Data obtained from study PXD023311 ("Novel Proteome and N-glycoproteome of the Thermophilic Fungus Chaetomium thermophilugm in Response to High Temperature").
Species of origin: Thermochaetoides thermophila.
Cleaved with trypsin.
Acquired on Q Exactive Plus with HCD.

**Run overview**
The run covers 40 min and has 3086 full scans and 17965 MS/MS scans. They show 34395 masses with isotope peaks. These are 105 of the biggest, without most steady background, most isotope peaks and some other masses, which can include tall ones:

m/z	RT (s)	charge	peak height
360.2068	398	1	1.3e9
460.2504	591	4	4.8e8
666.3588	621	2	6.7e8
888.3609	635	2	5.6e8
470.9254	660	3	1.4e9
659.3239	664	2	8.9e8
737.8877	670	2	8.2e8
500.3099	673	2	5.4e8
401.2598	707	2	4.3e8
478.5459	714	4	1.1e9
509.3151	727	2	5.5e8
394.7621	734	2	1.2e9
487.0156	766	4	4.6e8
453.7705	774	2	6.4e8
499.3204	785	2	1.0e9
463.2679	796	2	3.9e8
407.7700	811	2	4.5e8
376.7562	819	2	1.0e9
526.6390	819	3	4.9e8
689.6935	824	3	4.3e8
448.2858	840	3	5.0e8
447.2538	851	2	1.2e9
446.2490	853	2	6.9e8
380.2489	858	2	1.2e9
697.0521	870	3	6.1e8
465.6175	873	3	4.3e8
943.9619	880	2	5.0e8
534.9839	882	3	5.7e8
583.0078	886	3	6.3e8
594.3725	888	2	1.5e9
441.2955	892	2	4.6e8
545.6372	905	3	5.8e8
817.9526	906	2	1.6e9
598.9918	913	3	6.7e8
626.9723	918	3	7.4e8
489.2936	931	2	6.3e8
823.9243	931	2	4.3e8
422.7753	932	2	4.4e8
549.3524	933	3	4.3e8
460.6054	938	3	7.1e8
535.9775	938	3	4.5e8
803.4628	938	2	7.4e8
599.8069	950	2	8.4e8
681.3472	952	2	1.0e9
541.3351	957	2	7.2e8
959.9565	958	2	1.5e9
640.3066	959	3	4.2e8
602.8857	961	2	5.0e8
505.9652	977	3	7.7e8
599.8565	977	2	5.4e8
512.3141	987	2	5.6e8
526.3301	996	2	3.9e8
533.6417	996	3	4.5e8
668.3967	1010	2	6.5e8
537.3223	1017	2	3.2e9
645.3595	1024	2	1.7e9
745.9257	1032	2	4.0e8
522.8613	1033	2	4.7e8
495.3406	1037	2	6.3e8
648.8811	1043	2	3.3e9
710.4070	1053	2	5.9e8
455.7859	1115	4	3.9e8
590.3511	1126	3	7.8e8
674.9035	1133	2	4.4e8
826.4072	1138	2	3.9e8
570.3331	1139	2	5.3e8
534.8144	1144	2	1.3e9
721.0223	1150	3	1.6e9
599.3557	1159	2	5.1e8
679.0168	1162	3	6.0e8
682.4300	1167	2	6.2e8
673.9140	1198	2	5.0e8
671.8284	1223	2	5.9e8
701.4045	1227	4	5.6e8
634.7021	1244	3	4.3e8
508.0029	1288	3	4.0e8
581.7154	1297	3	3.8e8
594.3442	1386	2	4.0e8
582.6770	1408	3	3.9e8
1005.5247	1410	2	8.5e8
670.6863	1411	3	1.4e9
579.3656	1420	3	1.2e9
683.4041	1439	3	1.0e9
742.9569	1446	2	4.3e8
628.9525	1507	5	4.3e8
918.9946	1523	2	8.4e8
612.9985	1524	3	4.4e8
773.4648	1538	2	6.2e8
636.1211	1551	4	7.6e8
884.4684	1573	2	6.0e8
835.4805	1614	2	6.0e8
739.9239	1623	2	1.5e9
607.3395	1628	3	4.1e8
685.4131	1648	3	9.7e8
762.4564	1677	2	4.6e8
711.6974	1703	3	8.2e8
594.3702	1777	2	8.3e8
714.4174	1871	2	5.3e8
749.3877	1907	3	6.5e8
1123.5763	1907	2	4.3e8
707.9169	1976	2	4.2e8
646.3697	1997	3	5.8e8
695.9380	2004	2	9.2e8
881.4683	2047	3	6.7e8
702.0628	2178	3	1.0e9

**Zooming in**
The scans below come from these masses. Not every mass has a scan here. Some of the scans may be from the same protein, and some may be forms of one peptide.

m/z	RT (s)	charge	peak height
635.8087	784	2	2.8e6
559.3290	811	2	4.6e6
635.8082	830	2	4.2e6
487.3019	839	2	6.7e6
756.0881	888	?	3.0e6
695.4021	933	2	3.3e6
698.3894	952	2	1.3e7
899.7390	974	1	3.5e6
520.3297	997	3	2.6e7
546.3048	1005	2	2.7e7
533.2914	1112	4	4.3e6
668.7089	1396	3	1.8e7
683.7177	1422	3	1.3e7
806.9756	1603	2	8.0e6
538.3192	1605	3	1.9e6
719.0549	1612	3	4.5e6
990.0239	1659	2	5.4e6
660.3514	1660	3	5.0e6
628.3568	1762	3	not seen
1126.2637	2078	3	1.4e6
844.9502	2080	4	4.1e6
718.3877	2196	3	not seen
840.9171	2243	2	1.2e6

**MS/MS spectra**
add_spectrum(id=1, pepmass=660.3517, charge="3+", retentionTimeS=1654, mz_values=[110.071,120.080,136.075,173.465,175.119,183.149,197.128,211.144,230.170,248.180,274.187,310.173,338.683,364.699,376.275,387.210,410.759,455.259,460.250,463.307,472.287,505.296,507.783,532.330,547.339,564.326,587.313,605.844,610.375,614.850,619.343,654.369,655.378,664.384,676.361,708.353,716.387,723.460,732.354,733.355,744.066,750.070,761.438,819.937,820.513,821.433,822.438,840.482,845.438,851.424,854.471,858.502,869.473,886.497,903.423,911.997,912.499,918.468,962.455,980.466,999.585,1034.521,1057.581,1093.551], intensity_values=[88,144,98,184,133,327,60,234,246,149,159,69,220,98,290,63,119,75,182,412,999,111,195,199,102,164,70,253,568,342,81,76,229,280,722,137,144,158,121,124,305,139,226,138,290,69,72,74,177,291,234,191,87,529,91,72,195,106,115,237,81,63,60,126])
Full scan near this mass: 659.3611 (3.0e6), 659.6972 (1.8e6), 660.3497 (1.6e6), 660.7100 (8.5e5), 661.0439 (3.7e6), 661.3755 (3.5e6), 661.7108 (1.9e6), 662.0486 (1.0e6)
Ions assigned: 472.287 [y4] | 676.361 [b4] | 886.497 [b6] | 851.424 [y7] | 230.170 [cleaved tag] | 980.466 [y8] | 858.502 [a6] | 120.080 [imm. F] | 175.119 [y1] | 1093.551 [y9] | 733.355 [y6-NH3] | 962.455 [y8-H2O] | 505.296 [b2] | 136.075 [imm. Y] | 869.473 [b6-NH3] | 999.585 [b7] | 619.343 [b3] | 455.259 [y4-NH3] | 587.313 [y5]
Peptide call: [+229.1629]-FQNGPLLETYDPSIR
Est. probability: 0.99
Protein: Long-chain fatty acid CoA ligase-like protein (CTHT_0008560, G0S032, Chaetomium thermophilum)

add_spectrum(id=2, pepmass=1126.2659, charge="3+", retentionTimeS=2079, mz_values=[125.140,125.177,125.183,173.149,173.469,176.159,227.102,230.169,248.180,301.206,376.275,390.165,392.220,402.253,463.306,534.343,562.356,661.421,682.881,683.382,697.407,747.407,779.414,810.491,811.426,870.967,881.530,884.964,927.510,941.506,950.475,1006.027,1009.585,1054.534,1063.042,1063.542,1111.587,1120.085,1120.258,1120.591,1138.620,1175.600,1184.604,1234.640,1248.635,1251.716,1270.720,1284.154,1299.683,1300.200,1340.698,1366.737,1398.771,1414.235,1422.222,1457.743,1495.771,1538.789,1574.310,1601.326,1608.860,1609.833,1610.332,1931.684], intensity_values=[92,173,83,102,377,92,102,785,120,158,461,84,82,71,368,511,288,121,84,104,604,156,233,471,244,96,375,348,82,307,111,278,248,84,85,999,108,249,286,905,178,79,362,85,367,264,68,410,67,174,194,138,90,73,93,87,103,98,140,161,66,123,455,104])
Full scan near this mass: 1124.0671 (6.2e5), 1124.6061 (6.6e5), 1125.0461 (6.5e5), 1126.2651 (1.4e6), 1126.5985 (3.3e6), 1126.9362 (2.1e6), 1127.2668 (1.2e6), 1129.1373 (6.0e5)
Ions assigned: 1063.542 [b14++] | 1120.591 [prec-NH3+++] | 230.169 [cleaved tag] | 697.407 [y4] | 534.343 [y3] | 810.491 [y5] | 376.275 [y1] | 1284.154 [b18++] | 881.530 [y6] | 463.306 [y2] | 1248.635 [b17++] | 1184.604 [b16++] | 884.964 [b11++] | 941.506 [b12++] | 1120.258 [prec-H2O+++] | 1006.027 [b13++] | 1251.716 [y9] | 1120.085 [b15++] | 1009.585 [y7] | 811.426 [b10++] | 779.414 [b5] | 1340.698 [b19++] | 1138.620 [y8] | 301.206 [b1] | 747.407 [b9++] | 1366.737 [y10] | 950.475 [b7] | 1495.771 [y11] | 1538.789 [y22++] | 1422.222 [b20++] | 1457.743 [b21++] | 1054.534 [b14-H2O++] | 1175.600 [b16-H2O++] | 402.253 [b2] | 1299.683 [y18++] | 1608.860 [y12]
Peptide call: [+229.1629]-ATTFEGNK[+229.1629]E[+57.0215]QFLEDLEQALYASK[+229.1629]
Est. probability: 0.70
Protein: 6-phosphogluconate dehydrogenase, decarboxylating (CTHT_0060270, G0SEZ8, Chaetomium thermophilum), if the peptide is right

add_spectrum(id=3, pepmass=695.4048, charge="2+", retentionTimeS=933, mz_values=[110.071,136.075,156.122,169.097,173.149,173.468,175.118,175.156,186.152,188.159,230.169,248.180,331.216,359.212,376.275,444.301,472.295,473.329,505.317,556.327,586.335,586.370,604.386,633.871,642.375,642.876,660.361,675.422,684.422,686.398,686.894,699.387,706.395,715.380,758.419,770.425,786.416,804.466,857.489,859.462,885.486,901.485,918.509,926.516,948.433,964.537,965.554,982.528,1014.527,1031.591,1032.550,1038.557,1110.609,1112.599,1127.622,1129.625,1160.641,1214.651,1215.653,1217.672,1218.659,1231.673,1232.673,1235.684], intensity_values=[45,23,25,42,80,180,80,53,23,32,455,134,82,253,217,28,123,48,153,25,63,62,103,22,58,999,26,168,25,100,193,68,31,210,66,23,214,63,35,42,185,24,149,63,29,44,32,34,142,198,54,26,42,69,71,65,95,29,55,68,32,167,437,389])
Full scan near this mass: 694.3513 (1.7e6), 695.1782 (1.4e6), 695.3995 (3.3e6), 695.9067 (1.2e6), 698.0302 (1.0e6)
Ions assigned: 230.169 [cleaved tag] | 359.212 [b1] | 376.275 [y1] | 786.416 [b5] | 715.380 [b4] | 1031.591 [y7] | 686.894 [prec-NH3++] | 885.486 [b6] | 675.422 [y4] | 505.317 [y2] | 918.509 [y6] | 1014.527 [b7] | 472.295 [b2] | 604.386 [y3] | 686.398 [prec-H2O++] | 331.216 [a1] | 758.419 [a5] | 586.335 [b3] | 804.466 [y5] | 586.370 [y3-H2O] | 857.489 [a6] | 444.301 [a2] | 901.485 [y6-NH3]
Peptide call: [+229.1629]-ELNEAVEK[+229.1629]
Est. probability: 0.99
Protein: protein-ribulosamine 3-kinase (CTHT_0007490, G0RYQ2, Chaetomium thermophilum)

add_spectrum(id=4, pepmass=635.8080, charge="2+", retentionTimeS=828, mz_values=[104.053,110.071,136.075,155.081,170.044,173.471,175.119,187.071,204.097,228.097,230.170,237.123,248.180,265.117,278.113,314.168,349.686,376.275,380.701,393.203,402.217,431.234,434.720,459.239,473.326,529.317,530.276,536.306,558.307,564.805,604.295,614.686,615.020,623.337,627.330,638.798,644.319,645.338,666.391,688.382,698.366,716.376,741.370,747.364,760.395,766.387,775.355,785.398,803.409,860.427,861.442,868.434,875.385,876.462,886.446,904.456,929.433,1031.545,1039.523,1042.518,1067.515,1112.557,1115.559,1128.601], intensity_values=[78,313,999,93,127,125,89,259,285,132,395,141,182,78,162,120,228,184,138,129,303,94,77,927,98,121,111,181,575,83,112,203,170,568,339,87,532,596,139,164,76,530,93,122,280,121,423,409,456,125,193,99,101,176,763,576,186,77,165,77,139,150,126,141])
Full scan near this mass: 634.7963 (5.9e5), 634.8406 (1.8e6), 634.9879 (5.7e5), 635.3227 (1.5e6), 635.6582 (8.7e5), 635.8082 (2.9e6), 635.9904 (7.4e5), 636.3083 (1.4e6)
Ions assigned: 136.075 [imm. Y] | 459.239 [b3] | 886.446 [b8-H2O] | 645.338 [b5] | 904.456 [b8] | 558.307 [b4] | 716.376 [b6] | 803.409 [b7] | 785.398 [b7-H2O] | 230.170 [cleaved tag] | 627.330 [b5-H2O] | 204.097 [y2] | 187.071 [y2-NH3] | 876.462 [a8] | 1039.523 [a9] | 688.382 [a6] | 278.113 [YN internal] | 237.123 [TY-CO internal] | 1067.515 [b9] | 265.117 [TY internal] | 698.366 [b6-H2O]
Peptide call: [+229.1629]-GGN[+0.9840]VSASTYNA
Est. probability: 0.95
Protein: 6-phosphogluconate dehydrogenase, decarboxylating (CTHT_0060270, G0SEZ8, Chaetomium thermophilum)

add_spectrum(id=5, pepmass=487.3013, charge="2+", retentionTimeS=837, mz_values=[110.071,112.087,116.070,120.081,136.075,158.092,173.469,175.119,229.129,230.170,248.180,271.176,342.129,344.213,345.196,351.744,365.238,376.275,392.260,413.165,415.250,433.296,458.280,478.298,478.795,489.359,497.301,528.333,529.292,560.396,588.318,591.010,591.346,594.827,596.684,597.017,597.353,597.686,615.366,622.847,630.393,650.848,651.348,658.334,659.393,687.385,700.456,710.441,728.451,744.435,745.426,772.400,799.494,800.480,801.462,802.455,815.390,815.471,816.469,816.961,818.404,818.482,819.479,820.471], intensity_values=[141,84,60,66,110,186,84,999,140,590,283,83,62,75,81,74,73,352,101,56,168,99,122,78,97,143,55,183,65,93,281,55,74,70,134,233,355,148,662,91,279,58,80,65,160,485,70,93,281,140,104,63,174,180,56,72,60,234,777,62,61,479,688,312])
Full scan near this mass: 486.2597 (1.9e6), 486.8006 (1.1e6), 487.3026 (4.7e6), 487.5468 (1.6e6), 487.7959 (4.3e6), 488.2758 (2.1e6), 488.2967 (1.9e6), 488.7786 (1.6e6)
Ions assigned: 175.119 [y1] | 615.366 [b5] | 230.170 [cleaved tag] | 597.353 [b5-H2O] | 728.451 [b6] | 630.393 [y6] | 158.092 [y1-NH3] | 528.333 [b4] | 799.494 [b7] | 415.250 [b3] | 229.129 [y2-NH3] | 710.441 [b6-H2O] | 112.087 [imm. R-NH3] | 271.176 [y5-H2O++] | 478.298 [prec-H2O++] | 344.213 [b2] | 700.456 [a6]
Peptide call: [+229.1629]-GGALSIAR
Est. probability: 0.98
Protein: protein-ribulosamine 3-kinase (CTHT_0007490, G0RYQ2, Chaetomium thermophilum)

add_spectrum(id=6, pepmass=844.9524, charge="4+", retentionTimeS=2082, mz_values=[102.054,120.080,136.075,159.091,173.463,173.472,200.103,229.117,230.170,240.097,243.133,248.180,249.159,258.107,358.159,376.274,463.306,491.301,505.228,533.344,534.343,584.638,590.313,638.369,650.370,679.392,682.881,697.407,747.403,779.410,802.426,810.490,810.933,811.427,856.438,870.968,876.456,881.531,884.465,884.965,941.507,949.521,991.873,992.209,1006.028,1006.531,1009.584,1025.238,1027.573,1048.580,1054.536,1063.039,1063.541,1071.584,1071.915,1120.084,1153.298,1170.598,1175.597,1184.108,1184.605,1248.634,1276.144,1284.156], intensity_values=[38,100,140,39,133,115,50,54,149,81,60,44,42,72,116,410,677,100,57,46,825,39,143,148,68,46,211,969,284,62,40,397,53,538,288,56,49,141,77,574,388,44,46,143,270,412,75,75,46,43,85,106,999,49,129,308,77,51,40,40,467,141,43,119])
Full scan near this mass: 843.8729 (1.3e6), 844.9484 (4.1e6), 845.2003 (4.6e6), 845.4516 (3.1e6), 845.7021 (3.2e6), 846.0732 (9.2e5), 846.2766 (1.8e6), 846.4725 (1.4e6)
Ions assigned: 1063.541 [b14++] | 697.407 [y4] | 534.343 [y3] | 463.306 [y2] | 884.965 [b11++] | 811.427 [b10++] | 1184.605 [b16++] | 1006.531 [b13++ M+1] | 376.274 [y1] | 810.490 [y5] | 941.507 [b12++] | 1120.084 [b15++] | 747.403 [b9++] | 1006.028 [b13++] | 230.170 [cleaved tag] | 881.531 [y6] | 1248.634 [b17++] | 136.075 [imm. Y] | 1284.156 [b18++] | 358.159 [LED internal] | 120.080 [imm. F] | 1054.536 [b14-H2O++] | 240.097 [EQ-H2O internal] | 1009.584 [y7] | 258.107 [EQ internal] | 650.370 [b4] | 779.410 [b5] | 243.133 [LE internal] | 505.228 [FLED internal] | 229.117 [DL internal] | 200.103 [QA internal] | 876.456 [b11-NH3++] | 679.392 [y4-H2O] | 1175.597 [b16-H2O++] | 802.426 [b10-H2O++] | 102.054 [imm. E]
Peptide call: [+229.1629]-ATTFEGNK[+229.1629]E[+57.0215]QFLEDLEQALYASK[+229.1629]
Est. probability: 0.25
Not ruled out: [+229.1629]-ATTFE[+57.0215]GNK[+229.1629]EQFLEDLEQALYASK[+229.1629] (0.20)
Positional isomers that this scan does not fully resolve.
Protein: 6-phosphogluconate dehydrogenase, decarboxylating (CTHT_0060270, G0SEZ8, Chaetomium thermophilum), if the peptide is right

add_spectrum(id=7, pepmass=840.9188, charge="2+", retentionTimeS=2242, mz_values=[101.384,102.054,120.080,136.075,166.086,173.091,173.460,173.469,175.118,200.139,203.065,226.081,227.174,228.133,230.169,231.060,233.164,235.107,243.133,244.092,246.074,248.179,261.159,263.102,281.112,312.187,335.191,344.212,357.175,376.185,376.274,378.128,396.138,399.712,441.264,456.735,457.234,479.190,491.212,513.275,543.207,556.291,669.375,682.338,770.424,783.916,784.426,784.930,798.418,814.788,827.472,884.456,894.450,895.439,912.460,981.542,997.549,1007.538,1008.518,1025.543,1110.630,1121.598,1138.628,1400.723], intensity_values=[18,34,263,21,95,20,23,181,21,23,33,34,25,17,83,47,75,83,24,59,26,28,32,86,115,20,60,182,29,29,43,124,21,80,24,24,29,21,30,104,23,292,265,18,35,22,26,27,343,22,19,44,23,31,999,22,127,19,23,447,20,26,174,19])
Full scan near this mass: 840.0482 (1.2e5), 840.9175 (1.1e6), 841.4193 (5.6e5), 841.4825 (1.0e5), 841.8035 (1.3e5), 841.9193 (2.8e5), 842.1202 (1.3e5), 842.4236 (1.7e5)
Ions assigned: 912.460 [b6] | 1025.543 [b7] | 798.418 [b5] | 556.291 [b3] | 669.375 [b4] | 120.080 [imm. F] | 344.212 [b1] | 1138.628 [b8] | 997.549 [a7] | 378.128 [y3-H2O] | 281.112 [y2] | 166.086 [y1] | 263.102 [y2-H2O] | 230.169 [cleaved tag] | 233.164 [LF-CO internal] | 244.092 [EN internal] | 231.060 [DD internal] | 770.424 [a5] | 226.081 [EN-H2O internal] | 102.054 [imm. E] | 203.065 [DD-CO internal] | 261.159 [LF internal] | 895.439 [b6-NH3] | 491.212 [LFDD internal] | 357.175 [LEN internal] | 376.185 [LFD internal] | 1121.598 [b8-NH3] | 227.174 [LL internal] | 441.264 [b2] | 243.133 [LE internal] | 543.207 [y4] | 894.450 [b6-H2O] | 1008.518 [b7-NH3] | 200.139 [NL-CO internal] | 396.138 [y3] | 1110.630 [a8] | 1400.723 [b10] | 1007.538 [b7-H2O] | 682.338 [PDLENL internal] | 228.133 [NL internal]
Peptide call: [+229.1629]-NPDLENLLFDDF
Est. probability: 0.99
Protein: 6-phosphogluconate dehydrogenase, decarboxylating (CTHT_0060270, G0SEZ8, Chaetomium thermophilum)

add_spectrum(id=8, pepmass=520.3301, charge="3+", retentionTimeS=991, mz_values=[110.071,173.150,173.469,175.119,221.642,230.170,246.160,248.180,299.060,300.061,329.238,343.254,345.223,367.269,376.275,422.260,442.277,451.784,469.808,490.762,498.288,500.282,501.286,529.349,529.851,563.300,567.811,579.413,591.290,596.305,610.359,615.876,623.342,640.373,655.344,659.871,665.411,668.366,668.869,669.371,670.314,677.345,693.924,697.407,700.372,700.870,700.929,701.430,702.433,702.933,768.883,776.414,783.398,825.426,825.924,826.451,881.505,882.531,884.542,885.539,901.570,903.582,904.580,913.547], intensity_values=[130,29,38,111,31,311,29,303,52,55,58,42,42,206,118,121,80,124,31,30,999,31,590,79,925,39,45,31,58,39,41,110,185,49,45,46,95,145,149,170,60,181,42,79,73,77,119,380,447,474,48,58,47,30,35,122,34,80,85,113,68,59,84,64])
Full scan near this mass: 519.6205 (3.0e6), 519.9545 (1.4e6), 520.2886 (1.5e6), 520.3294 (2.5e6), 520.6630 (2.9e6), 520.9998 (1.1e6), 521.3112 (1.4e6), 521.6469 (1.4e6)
Ions assigned: 529.851 [y5++] | 501.286 [b3] | 230.170 [cleaved tag] | 367.269 [y2++] | 826.451 [b6] | 376.275 [y1] | 615.876 [y7++] | 329.238 [b1]
Peptide call: [+229.1629]-VGDPLDK[+229.1629]K[+229.1629]
Est. probability: 0.40
Protein: aldehyde dehydrogenase (NAD(+)) (CTHT_0031090, G0S486, Chaetomium thermophilum), if the peptide is right

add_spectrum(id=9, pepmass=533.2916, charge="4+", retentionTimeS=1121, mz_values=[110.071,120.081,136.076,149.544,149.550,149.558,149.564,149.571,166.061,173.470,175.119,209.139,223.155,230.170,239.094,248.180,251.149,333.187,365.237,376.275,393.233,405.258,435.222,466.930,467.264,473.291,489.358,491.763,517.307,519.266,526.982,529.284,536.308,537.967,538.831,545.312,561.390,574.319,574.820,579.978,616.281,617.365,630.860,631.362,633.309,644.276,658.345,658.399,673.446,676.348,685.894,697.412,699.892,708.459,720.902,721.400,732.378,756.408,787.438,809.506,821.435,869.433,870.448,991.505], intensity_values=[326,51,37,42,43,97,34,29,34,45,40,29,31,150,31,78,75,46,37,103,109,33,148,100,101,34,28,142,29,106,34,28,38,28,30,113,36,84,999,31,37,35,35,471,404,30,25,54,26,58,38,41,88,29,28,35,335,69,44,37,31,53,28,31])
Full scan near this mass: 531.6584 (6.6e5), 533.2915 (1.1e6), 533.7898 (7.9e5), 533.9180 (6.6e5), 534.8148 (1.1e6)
Ions assigned: 574.820 [b6++] | 631.362 [b7++] | 633.309 [y5] | 732.378 [y6] | 110.071 [imm. H] | 230.170 [cleaved tag] | 435.222 [y7++] | 491.763 [y8++] | 393.233 [b1] | 519.266 [y4] | 467.264 [b8+++ M+1] | 466.930 [b8+++] | 699.892 [b8++] | 251.149 [IH internal] | 756.408 [PADK[+229.1629]D internal] | 676.348 [b4] | 869.433 [y7] | 333.187 [y3] | 175.119 [y1] | 136.076 [imm. Y] | 616.281 [y5-NH3] | 365.237 [a1] | 473.291 [DK[+229.1629] internal] | 579.978 [y13+++] | 223.155 [IH-CO internal] | 517.307 [b5++] | 537.967 [b10+++] | 658.345 [b4-H2O]
Peptide call: [+229.1629]-YPADK[+229.1629]DIHVNWTGR
Est. probability: 0.99
Protein: 6-phosphogluconate dehydrogenase, decarboxylating (CTHT_0060270, G0SEZ8, Chaetomium thermophilum)

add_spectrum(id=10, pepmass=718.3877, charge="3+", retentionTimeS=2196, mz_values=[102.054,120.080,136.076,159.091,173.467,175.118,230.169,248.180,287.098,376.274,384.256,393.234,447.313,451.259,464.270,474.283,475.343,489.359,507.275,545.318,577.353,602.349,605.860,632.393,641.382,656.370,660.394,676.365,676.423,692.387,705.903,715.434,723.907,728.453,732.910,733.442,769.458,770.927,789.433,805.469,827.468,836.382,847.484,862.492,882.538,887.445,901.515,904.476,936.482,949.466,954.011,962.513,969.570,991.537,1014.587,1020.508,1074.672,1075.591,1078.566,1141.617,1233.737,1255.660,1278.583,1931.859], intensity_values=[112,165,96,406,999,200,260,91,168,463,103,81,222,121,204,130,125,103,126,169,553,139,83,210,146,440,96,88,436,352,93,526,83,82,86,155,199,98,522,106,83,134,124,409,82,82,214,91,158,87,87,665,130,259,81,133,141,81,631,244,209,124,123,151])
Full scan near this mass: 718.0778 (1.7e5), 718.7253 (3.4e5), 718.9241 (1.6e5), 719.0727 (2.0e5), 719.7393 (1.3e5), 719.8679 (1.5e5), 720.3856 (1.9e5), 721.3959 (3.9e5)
Ions assigned: 962.513 [b7] | 1078.566 [y9] | 577.353 [b3] | 715.434 [b5-H2O] | 676.423 [b4] | 862.492 [y7] | 159.091 [imm. W] | 692.387 [y5] | 230.169 [cleaved tag] | 991.537 [y8] | 464.270 [b2] | 175.118 [y1] | 545.318 [y4] | 287.098 [GND internal] | 120.080 [imm. F] | 733.442 [b5] | 474.283 [y3] | 847.484 [b6] | 102.054 [imm. E] | 805.469 [y6] | 136.076 [imm. Y] | 393.234 [b1] | 1075.591 [b8]
Peptide call: [+229.1629]-YALVGNDLSEGLFAWIR
Est. probability: 0.99
Protein: Intradiol ring-cleavage dioxygenases domain-containing protein (CTHT_0064080, G0SEK6, Chaetomium thermophilum)

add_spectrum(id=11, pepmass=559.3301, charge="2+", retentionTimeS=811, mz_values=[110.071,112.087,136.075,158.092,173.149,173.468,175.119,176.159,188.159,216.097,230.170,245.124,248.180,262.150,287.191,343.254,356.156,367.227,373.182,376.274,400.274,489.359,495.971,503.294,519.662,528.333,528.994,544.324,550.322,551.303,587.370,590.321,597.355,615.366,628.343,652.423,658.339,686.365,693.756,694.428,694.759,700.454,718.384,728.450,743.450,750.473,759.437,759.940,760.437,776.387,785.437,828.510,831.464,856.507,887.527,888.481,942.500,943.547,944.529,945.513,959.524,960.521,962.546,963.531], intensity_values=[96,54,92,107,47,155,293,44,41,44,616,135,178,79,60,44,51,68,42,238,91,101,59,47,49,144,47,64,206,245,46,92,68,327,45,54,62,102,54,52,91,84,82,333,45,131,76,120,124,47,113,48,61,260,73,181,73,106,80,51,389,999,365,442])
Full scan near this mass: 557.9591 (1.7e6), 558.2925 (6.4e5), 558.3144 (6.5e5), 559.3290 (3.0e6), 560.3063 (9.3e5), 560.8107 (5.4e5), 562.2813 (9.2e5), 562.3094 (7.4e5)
Ions assigned: 230.170 [cleaved tag] | 728.450 [b5] | 615.366 [b4] | 175.119 [y1] | 856.507 [b6] | 550.322 [prec-H2O++] | 528.333 [b3] | 245.124 [y2-NH3] | 158.092 [y1-NH3] | 943.547 [b7] | 590.321 [y5] | 400.274 [b2] | 700.454 [a5] | 718.384 [y6] | 262.150 [y2] | 597.355 [b4-H2O] | 831.464 [y7] | 287.191 [b1] | 112.087 [imm. R-NH3] | 828.510 [a6] | 503.294 [y4] | 587.370 [a4] | 373.182 [y3-NH3]
Peptide call: [+229.1629]-GLQSLQSR
Est. probability: 0.99
Protein: HIT-type domain-containing protein (CTHT_0002150, G0RZ93, Chaetomium thermophilum)

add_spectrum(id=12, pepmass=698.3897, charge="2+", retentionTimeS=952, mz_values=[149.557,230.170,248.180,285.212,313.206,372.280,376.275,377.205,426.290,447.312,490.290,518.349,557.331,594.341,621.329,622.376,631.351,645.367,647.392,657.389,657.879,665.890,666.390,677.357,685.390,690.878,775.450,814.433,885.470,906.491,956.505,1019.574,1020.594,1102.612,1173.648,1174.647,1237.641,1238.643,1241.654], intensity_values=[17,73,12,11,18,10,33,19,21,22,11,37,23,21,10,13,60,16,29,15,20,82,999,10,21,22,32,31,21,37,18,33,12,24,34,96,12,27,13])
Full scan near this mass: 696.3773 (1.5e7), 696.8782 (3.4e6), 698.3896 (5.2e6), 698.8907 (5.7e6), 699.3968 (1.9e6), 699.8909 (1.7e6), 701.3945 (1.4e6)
Ions assigned: 666.390 [prec-CH4SO++] | 230.170 [cleaved tag] | 518.349 [y3] | 906.491 [y6] | 376.275 [y1] | 1019.574 [y7] | 775.450 [y5] | 814.433 [b5-CH4SO] | 647.392 [y4] | 557.331 [b3-CH4SO] | 447.312 [y2] | 426.290 [b2-CH4SO] | 685.390 [b4-CH4SO] | 885.470 [b6-CH4SO] | 377.205 [b1] | 956.505 [b7-CH4SO] | 490.290 [b2] | 621.329 [b3]
Peptide call: [+229.1629]-M[+15.9949]LMQEAAK[+229.1629]
Est. probability: 0.90
Protein: 6-phosphogluconate dehydrogenase, decarboxylating (CTHT_0060270, G0SEZ8, Chaetomium thermophilum)

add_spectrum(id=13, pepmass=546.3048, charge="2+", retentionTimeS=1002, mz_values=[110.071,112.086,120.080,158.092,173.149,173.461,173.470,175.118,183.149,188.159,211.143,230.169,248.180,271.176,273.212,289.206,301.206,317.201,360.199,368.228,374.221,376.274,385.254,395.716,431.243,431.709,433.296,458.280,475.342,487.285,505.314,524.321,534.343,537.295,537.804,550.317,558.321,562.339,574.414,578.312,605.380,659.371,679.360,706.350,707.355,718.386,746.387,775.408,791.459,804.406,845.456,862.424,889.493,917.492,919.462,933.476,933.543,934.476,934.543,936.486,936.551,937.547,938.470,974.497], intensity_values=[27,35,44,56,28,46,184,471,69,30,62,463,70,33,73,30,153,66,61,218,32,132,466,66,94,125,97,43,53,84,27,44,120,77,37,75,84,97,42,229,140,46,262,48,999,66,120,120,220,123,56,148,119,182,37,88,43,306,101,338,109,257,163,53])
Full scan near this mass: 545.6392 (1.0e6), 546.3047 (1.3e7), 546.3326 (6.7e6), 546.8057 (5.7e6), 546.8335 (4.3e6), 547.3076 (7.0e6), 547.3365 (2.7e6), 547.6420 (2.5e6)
Ions assigned: 707.355 [b5] | 175.118 [y1] | 385.254 [y3] | 230.169 [cleaved tag] | 679.360 [a5] | 578.312 [b4] | 368.228 [y3-NH3] | 917.492 [b7] | 804.406 [b6] | 775.408 [y7] | 889.493 [a7] | 431.243 [b3] | 537.295 [prec-H2O++] | 550.317 [a4] | 317.201 [b1] | 718.386 [y6] | 158.092 [y1-NH3] | 120.080 [imm. F] | 112.086 [imm. R-NH3] | 271.176 [y2-NH3] | 374.221 [b2] | 289.206 [a1]
Peptide call: [+229.1629]-SGGFEPLR
Est. probability: 0.99
Protein: Cobalamin-independent methionine synthase MetE C-terminal/archaeal domain-containing protein (CTHT_0019270, G0S313, Chaetomium thermophilum)

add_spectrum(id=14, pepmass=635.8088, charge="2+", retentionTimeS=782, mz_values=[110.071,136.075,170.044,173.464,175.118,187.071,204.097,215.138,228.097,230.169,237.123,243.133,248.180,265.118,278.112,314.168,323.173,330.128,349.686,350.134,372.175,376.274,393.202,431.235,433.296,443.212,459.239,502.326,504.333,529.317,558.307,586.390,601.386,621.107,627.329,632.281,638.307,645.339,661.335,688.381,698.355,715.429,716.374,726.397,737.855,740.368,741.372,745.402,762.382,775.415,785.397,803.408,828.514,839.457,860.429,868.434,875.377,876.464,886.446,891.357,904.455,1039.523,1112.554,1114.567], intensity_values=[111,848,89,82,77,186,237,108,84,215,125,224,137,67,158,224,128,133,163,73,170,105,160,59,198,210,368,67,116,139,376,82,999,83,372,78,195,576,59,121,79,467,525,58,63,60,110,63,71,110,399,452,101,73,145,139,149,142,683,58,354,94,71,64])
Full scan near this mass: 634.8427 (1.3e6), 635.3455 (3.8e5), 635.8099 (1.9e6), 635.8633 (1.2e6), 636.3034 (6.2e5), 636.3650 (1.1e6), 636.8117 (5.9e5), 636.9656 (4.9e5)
Same precursor as scan 4. Shared peaks include scan 4's b3, b4, b5, b6, b7, b8 and y2.
Ions assigned: 136.075 [imm. Y] | 886.446 [b8-H2O] | 645.339 [b5] | 716.374 [b6] | 803.408 [b7] | 785.397 [b7-H2O] | 558.307 [b4] | 627.329 [b5-H2O] | 459.239 [b3] | 904.455 [b8] | 204.097 [y2] | 230.169 [cleaved tag] | 187.071 [y2-NH3] | 278.112 [YN internal] | 876.464 [a8] | 237.123 [TY-CO internal] | 688.381 [a6] | 775.415 [a7] | 350.134 [y3-NH3] | 265.118 [TY internal]
Peptide call: [+229.1629]-GGN[+0.9840]VSASTYNA
Est. probability: 0.95
Protein: 6-phosphogluconate dehydrogenase, decarboxylating (CTHT_0060270, G0SEZ8, Chaetomium thermophilum)

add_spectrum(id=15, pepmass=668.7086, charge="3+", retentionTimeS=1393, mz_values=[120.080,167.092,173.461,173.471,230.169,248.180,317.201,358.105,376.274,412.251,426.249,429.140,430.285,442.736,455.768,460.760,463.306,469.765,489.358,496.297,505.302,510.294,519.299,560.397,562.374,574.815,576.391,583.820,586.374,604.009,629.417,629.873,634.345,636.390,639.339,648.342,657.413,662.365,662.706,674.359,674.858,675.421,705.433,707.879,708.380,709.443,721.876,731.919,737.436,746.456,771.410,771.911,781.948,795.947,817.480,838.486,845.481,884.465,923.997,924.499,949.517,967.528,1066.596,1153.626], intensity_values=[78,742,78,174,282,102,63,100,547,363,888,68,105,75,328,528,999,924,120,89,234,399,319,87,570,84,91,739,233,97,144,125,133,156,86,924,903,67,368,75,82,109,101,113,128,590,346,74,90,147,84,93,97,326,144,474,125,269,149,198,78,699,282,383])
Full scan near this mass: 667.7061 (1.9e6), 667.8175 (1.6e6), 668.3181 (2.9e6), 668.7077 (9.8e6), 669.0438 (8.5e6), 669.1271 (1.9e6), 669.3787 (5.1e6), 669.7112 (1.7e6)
Ions assigned: 463.306 [y2] | 469.765 [b7++] | 648.342 [b10++] | 657.413 [b5] | 426.249 [b6++] | 583.820 [b9++] | 967.528 [y6] | 709.443 [y4] | 562.374 [y3] | 376.274 [y1] | 460.760 [b7-H2O++] | 838.486 [y5] | 510.294 [b8-H2O++] | 1153.626 [y8] | 662.706 [prec-H2O+++] | 721.876 [b11++] | 519.299 [b8++] | 230.169 [cleaved tag] | 1066.596 [y7] | 586.374 [b4] | 629.417 [a5] | 430.285 [b2] | 771.911 [b12++ M+1] | 639.339 [b10-H2O++] | 771.410 [b12++] | 574.815 [b9-H2O++] | 674.858 [y9++ M+1] | 949.517 [y6-H2O] | 120.080 [imm. F] | 674.359 [y9++] | 317.201 [b1]
Peptide call: [+229.1629]-SIVGAH[+57.0215]SVEEFVSK[+229.1629]
Est. probability: 0.90
Protein: 6-phosphogluconate dehydrogenase, decarboxylating (CTHT_0060270, G0SEZ8, Chaetomium thermophilum)

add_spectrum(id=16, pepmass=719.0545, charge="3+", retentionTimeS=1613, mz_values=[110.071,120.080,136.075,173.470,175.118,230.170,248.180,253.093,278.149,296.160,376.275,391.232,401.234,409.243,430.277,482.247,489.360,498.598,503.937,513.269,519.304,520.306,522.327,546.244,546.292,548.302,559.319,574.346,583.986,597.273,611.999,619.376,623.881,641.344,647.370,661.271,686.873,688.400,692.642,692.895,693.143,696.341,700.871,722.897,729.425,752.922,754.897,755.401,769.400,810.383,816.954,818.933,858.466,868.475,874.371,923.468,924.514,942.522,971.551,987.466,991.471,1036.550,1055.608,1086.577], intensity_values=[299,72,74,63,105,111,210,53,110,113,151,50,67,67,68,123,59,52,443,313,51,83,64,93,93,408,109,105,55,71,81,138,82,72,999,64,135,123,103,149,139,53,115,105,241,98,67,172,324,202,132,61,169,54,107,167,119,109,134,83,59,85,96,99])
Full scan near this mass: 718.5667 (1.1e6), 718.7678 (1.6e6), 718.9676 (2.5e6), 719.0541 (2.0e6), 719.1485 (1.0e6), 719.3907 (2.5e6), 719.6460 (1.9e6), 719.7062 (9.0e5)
Ions assigned: 647.370 [b4] | 548.302 [b3] | 110.071 [imm. H] | 810.383 [y7-CH4SO] | 923.468 [y8-CH4SO] | 619.376 [a4] | 482.247 [y4-CH4SO] | 924.514 [b7-H2O] | 296.160 [PPT internal] | 230.170 [cleaved tag] | 278.149 [PPT-H2O internal] | 942.522 [b7] | 175.118 [y1] | 722.897 [y13-CH4SO++] | 1055.608 [b8] | 546.244 [y4] | 1036.550 [y9-CH4SO] | 987.466 [y8] | 520.306 [a3] | 120.080 [imm. F] | 597.273 [y5-CH4SO] | 401.234 [b2] | 754.897 [y13++] | 409.243 [PPTL internal] | 661.271 [y5] | 522.327 [PPTLL internal] | 696.341 [y6-CH4SO]
Peptide call: [+229.1629]-GNFVPPTLLINVDHSM[+15.9949]R
Est. probability: 0.99
Protein: aldehyde dehydrogenase (NAD(+)) (CTHT_0031090, G0S486, Chaetomium thermophilum)

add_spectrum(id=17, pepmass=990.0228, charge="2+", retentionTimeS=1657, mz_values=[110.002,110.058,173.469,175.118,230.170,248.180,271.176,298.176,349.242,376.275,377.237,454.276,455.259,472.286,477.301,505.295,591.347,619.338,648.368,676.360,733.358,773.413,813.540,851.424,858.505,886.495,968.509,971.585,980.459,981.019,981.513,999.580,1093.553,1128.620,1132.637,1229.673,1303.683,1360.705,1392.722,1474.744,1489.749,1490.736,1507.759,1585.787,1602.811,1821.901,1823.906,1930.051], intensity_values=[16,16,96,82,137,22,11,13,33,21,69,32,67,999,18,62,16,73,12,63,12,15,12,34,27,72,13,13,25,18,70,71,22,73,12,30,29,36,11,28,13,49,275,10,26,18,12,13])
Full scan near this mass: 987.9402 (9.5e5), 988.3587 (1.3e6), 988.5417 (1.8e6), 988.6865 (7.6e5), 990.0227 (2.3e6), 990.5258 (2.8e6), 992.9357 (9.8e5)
The same neutral mass as scan 1, in a different charge state and at about the same time. The peaks in common include scan 1's b4, b6, b7, y1, y4, y7, y8 and y9.
Ions assigned: 472.286 [y4] | 1507.759 [b11] | 230.170 [cleaved tag] | 175.118 [y1] | 619.338 [b3] | 1128.620 [b8] | 886.495 [b6] | 999.580 [b7] | 981.513 [prec-NH3++] | 377.237 [b1] | 455.259 [y4-NH3] | 676.360 [b4] | 505.295 [b2] | 1490.736 [b11-NH3] | 1360.705 [y12] | 851.424 [y7] | 349.242 [a1] | 454.276 [y4-H2O] | 1229.673 [b9] | 1303.683 [y11] | 1474.744 [y13] | 858.505 [a6] | 1602.811 [y14] | 980.459 [y8] | 1093.553 [y9] | 981.019 [prec-H2O++] | 477.301 [a2] | 591.347 [a3] | 773.413 [b5] | 971.585 [a7] | 1489.749 [b11-H2O] | 298.176 [PSI internal] | 648.368 [a4] | 271.176 [y2-NH3] | 1392.722 [b10] | 1585.787 [y14-NH3]
Peptide call: [+229.1629]-FQNGPLLETYDPSIR
Est. probability: 0.99
Protein: Long-chain fatty acid CoA ligase-like protein (CTHT_0008560, G0S032, Chaetomium thermophilum)

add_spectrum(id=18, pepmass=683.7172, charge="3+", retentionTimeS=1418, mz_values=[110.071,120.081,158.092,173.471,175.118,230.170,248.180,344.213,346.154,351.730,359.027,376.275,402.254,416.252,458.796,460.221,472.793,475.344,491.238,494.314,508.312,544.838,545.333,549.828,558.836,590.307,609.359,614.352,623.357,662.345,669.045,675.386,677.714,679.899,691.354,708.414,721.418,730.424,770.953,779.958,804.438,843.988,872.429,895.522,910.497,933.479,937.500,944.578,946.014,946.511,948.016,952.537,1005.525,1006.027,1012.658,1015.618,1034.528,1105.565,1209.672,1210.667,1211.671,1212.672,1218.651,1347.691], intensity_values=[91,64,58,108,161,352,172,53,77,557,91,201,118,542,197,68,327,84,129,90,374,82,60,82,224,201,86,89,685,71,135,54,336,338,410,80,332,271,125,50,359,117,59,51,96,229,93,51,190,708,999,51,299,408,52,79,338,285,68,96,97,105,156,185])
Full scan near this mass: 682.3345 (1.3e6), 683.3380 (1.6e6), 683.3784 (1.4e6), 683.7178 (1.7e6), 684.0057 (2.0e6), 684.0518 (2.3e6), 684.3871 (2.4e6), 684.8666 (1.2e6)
Ions assigned: 623.357 [b7++] | 351.730 [b2++] | 416.252 [b3++] | 691.354 [y6] | 508.312 [b5++] | 804.438 [y7] | 230.170 [cleaved tag] | 679.899 [b8++] | 1034.528 [y9] | 677.714 [prec-H2O+++] | 721.418 [b9-H2O++] | 472.793 [b4++] | 1105.565 [y10] | 730.424 [b9++] | 933.479 [y8] | 558.836 [b6++] | 590.307 [y5] | 1347.691 [y12] | 175.118 [y1] | 1218.651 [y11] | 491.238 [y4] | 770.953 [b10-H2O++] | 843.988 [b11++] | 614.352 [b7-H2O++] | 549.828 [b6-H2O++] | 1015.618 [b5] | 346.154 [y3-NH3] | 460.221 [TVQM internal] | 158.092 [y1-NH3] | 944.578 [b4] | 779.958 [b10++]
Peptide call: [+229.1629]-K[+229.1629]DELATELTVQMGR
Est. probability: 0.99
Protein: aldehyde dehydrogenase (NAD(+)) (CTHT_0031090, G0S486, Chaetomium thermophilum)

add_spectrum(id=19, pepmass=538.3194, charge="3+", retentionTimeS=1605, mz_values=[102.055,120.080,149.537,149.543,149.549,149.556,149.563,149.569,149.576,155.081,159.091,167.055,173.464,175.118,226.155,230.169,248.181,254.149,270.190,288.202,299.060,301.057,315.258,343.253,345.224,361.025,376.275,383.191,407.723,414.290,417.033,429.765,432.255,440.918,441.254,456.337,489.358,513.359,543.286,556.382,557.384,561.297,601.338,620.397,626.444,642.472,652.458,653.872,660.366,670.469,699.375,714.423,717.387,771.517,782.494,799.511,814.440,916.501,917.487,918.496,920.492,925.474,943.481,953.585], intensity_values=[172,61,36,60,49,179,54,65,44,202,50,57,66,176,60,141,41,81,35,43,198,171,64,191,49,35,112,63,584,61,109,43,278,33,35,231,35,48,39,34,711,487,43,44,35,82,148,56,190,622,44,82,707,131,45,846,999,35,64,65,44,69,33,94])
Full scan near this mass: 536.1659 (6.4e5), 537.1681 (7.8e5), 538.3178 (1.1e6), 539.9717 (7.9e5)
Ions assigned: 814.440 [y8] | 799.511 [b5] | 557.384 [b3] | 717.387 [y7] | 670.469 [b4] | 407.723 [y8++] | 561.297 [y5] | 432.255 [y4] | 456.337 [b2] | 155.081 [PG internal] | 343.253 [b1] | 660.366 [y6] | 175.118 [y1] | 102.055 [imm. E] | 652.458 [b4-H2O] | 230.169 [cleaved tag] | 771.517 [a5] | 953.585 [b7] | 642.472 [a4] | 254.149 [PGV internal] | 925.474 [y9-H2O] | 315.258 [a1] | 383.191 [EPGV internal] | 345.224 [y3] | 699.375 [y7-H2O] | 543.286 [y5-H2O] | 943.481 [y9]
Peptide call: [+229.1629]-LITLEPGVESAVR
Est. probability: 0.99
Protein: Sorting nexin-4 (CTHT_0073420, G0SHU6, Chaetomium thermophilum)

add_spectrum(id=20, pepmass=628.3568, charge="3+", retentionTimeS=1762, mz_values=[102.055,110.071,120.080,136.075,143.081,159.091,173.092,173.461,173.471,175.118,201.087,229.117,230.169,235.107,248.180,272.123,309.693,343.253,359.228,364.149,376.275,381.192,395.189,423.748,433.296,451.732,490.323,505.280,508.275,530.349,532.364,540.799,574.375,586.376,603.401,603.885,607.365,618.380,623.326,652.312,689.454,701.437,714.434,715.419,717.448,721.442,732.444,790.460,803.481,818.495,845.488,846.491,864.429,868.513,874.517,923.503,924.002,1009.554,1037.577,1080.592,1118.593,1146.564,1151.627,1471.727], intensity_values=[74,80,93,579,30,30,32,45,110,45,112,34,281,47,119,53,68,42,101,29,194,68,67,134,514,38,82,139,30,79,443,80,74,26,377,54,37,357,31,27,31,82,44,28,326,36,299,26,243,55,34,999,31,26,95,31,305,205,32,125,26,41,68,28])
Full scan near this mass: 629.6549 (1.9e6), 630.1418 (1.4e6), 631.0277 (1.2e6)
Ions assigned: no assignments
Peptide call: unassigned

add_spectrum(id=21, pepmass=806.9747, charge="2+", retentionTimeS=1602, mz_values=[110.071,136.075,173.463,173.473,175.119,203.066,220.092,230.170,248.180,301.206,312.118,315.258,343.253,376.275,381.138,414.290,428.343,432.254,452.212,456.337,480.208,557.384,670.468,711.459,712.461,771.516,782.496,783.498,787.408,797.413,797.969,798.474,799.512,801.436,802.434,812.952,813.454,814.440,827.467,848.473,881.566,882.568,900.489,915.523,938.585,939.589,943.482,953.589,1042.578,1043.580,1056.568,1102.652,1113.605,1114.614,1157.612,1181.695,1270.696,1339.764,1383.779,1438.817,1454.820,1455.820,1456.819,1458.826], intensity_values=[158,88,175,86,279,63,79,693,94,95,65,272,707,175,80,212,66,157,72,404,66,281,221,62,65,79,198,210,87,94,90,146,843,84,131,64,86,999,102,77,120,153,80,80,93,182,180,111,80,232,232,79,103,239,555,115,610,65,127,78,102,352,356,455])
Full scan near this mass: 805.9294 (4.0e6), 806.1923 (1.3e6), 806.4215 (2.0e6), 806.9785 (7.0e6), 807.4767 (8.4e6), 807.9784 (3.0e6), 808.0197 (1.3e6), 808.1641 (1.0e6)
Same neutral mass as scan 19, in a different charge state and at about the same time. Shared peaks include that scan's b3, b4, b5, b7, y1, y4, y8 and y9.
Ions assigned: 814.440 [y8] | 799.512 [b5] | 343.253 [b1] | 230.170 [cleaved tag] | 1270.696 [y12] | 1157.612 [y11] | 456.337 [b2] | 557.384 [b3] | 175.119 [y1] | 315.258 [a1] | 1056.568 [y10] | 670.468 [b4] | 943.482 [y9] | 432.254 [y4] | 798.474 [prec-H2O++ M+1] | 1181.695 [b9] | 953.589 [b7] | 797.413 [y8-NH3] | 797.969 [prec-H2O++] | 771.516 [a5] | 428.343 [a2] | 1339.764 [b11]
Peptide call: [+229.1629]-LITLEPGVESAVR
Est. probability: 0.99
Protein: Sorting nexin-4 (CTHT_0073420, G0SHU6, Chaetomium thermophilum)

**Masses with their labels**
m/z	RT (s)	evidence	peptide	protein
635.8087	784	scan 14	[+229.1629]-GGN[+0.9840]VSASTYNA	6-phosphogluconate dehydrogenase, decarboxylating (G0SEZ8)
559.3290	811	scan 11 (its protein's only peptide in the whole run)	[+229.1629]-GLQSLQSR	HIT-type domain-containing protein (G0RZ93) (rests on one peptide)
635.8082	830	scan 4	[+229.1629]-GGN[+0.9840]VSASTYNA	6-phosphogluconate dehydrogenase, decarboxylating (G0SEZ8)
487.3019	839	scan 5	[+229.1629]-GGALSIAR	protein-ribulosamine 3-kinase (G0RYQ2)
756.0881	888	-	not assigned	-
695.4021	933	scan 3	[+229.1629]-ELNEAVEK[+229.1629]	protein-ribulosamine 3-kinase (G0RYQ2)
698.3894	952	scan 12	[+229.1629]-M[+15.9949]LMQEAAK[+229.1629]	6-phosphogluconate dehydrogenase, decarboxylating (G0SEZ8)
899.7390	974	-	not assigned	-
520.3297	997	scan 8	[+229.1629]-VGDPLDK[+229.1629]K[+229.1629] (only a guess)	aldehyde dehydrogenase (NAD(+)) (G0S486), if the peptide is right
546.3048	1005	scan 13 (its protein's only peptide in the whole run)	[+229.1629]-SGGFEPLR	Cobalamin-independent methionine synthase MetE C-terminal/archaeal domain-containing protein (G0S313) (rests on one peptide)
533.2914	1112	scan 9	[+229.1629]-YPADK[+229.1629]DIHVNWTGR	6-phosphogluconate dehydrogenase, decarboxylating (G0SEZ8)
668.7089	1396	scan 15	[+229.1629]-SIVGAH[+57.0215]SVEEFVSK[+229.1629]	6-phosphogluconate dehydrogenase, decarboxylating (G0SEZ8)
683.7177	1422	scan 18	[+229.1629]-K[+229.1629]DELATELTVQMGR	aldehyde dehydrogenase (NAD(+)) (G0S486)
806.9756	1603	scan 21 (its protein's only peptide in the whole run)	[+229.1629]-LITLEPGVESAVR	Sorting nexin-4 (G0SHU6) (rests on one peptide)
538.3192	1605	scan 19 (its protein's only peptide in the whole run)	[+229.1629]-LITLEPGVESAVR	Sorting nexin-4 (G0SHU6) (rests on one peptide)
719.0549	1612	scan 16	[+229.1629]-GNFVPPTLLINVDHSM[+15.9949]R	aldehyde dehydrogenase (NAD(+)) (G0S486)
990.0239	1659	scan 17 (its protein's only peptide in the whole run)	[+229.1629]-FQNGPLLETYDPSIR	Long-chain fatty acid CoA ligase-like protein (G0S032) (rests on one peptide)
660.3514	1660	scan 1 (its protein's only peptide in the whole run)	[+229.1629]-FQNGPLLETYDPSIR	Long-chain fatty acid CoA ligase-like protein (G0S032) (rests on one peptide)
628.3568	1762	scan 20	not assigned	-
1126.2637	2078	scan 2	[+229.1629]-ATTFEGNK[+229.1629]E[+57.0215]QFLEDLEQALYASK[+229.1629] (uncertain)	6-phosphogluconate dehydrogenase, decarboxylating (G0SEZ8), if the peptide is right
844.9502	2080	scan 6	[+229.1629]-ATTFEGNK[+229.1629]E[+57.0215]QFLEDLEQALYASK[+229.1629] (only a guess)	6-phosphogluconate dehydrogenase, decarboxylating (G0SEZ8), if the peptide is right
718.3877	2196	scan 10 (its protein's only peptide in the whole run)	[+229.1629]-YALVGNDLSEGLFAWIR	Intradiol ring-cleavage dioxygenases domain-containing protein (G0SEK6) (rests on one peptide)
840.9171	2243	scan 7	[+229.1629]-NPDLENLLFDDF	6-phosphogluconate dehydrogenase, decarboxylating (G0SEZ8)

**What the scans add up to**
- Scans 3 and 5: 2 peptides of protein-ribulosamine 3-kinase (CTHT_0007490, G0RYQ2, Chaetomium thermophilum). These scans cover residues 171-178 and 294-301 of its 318 residues.
- Scans 4, 7, 9, 12, 14 and 15: 5 peptides of 6-phosphogluconate dehydrogenase, decarboxylating (CTHT_0060270, G0SEZ8, Chaetomium thermophilum). These scans cover residues 89-102, 378-385, 421-432 and 504-528 of its 528 residues. Scans 2 and 6 may belong here too.
- Scans 16 and 18: 2 peptides of aldehyde dehydrogenase (NAD(+)) (CTHT_0031090, G0S486, Chaetomium thermophilum). These scans cover residues 64-77 and 346-362 of its 466 residues. Scan 8 may belong here too.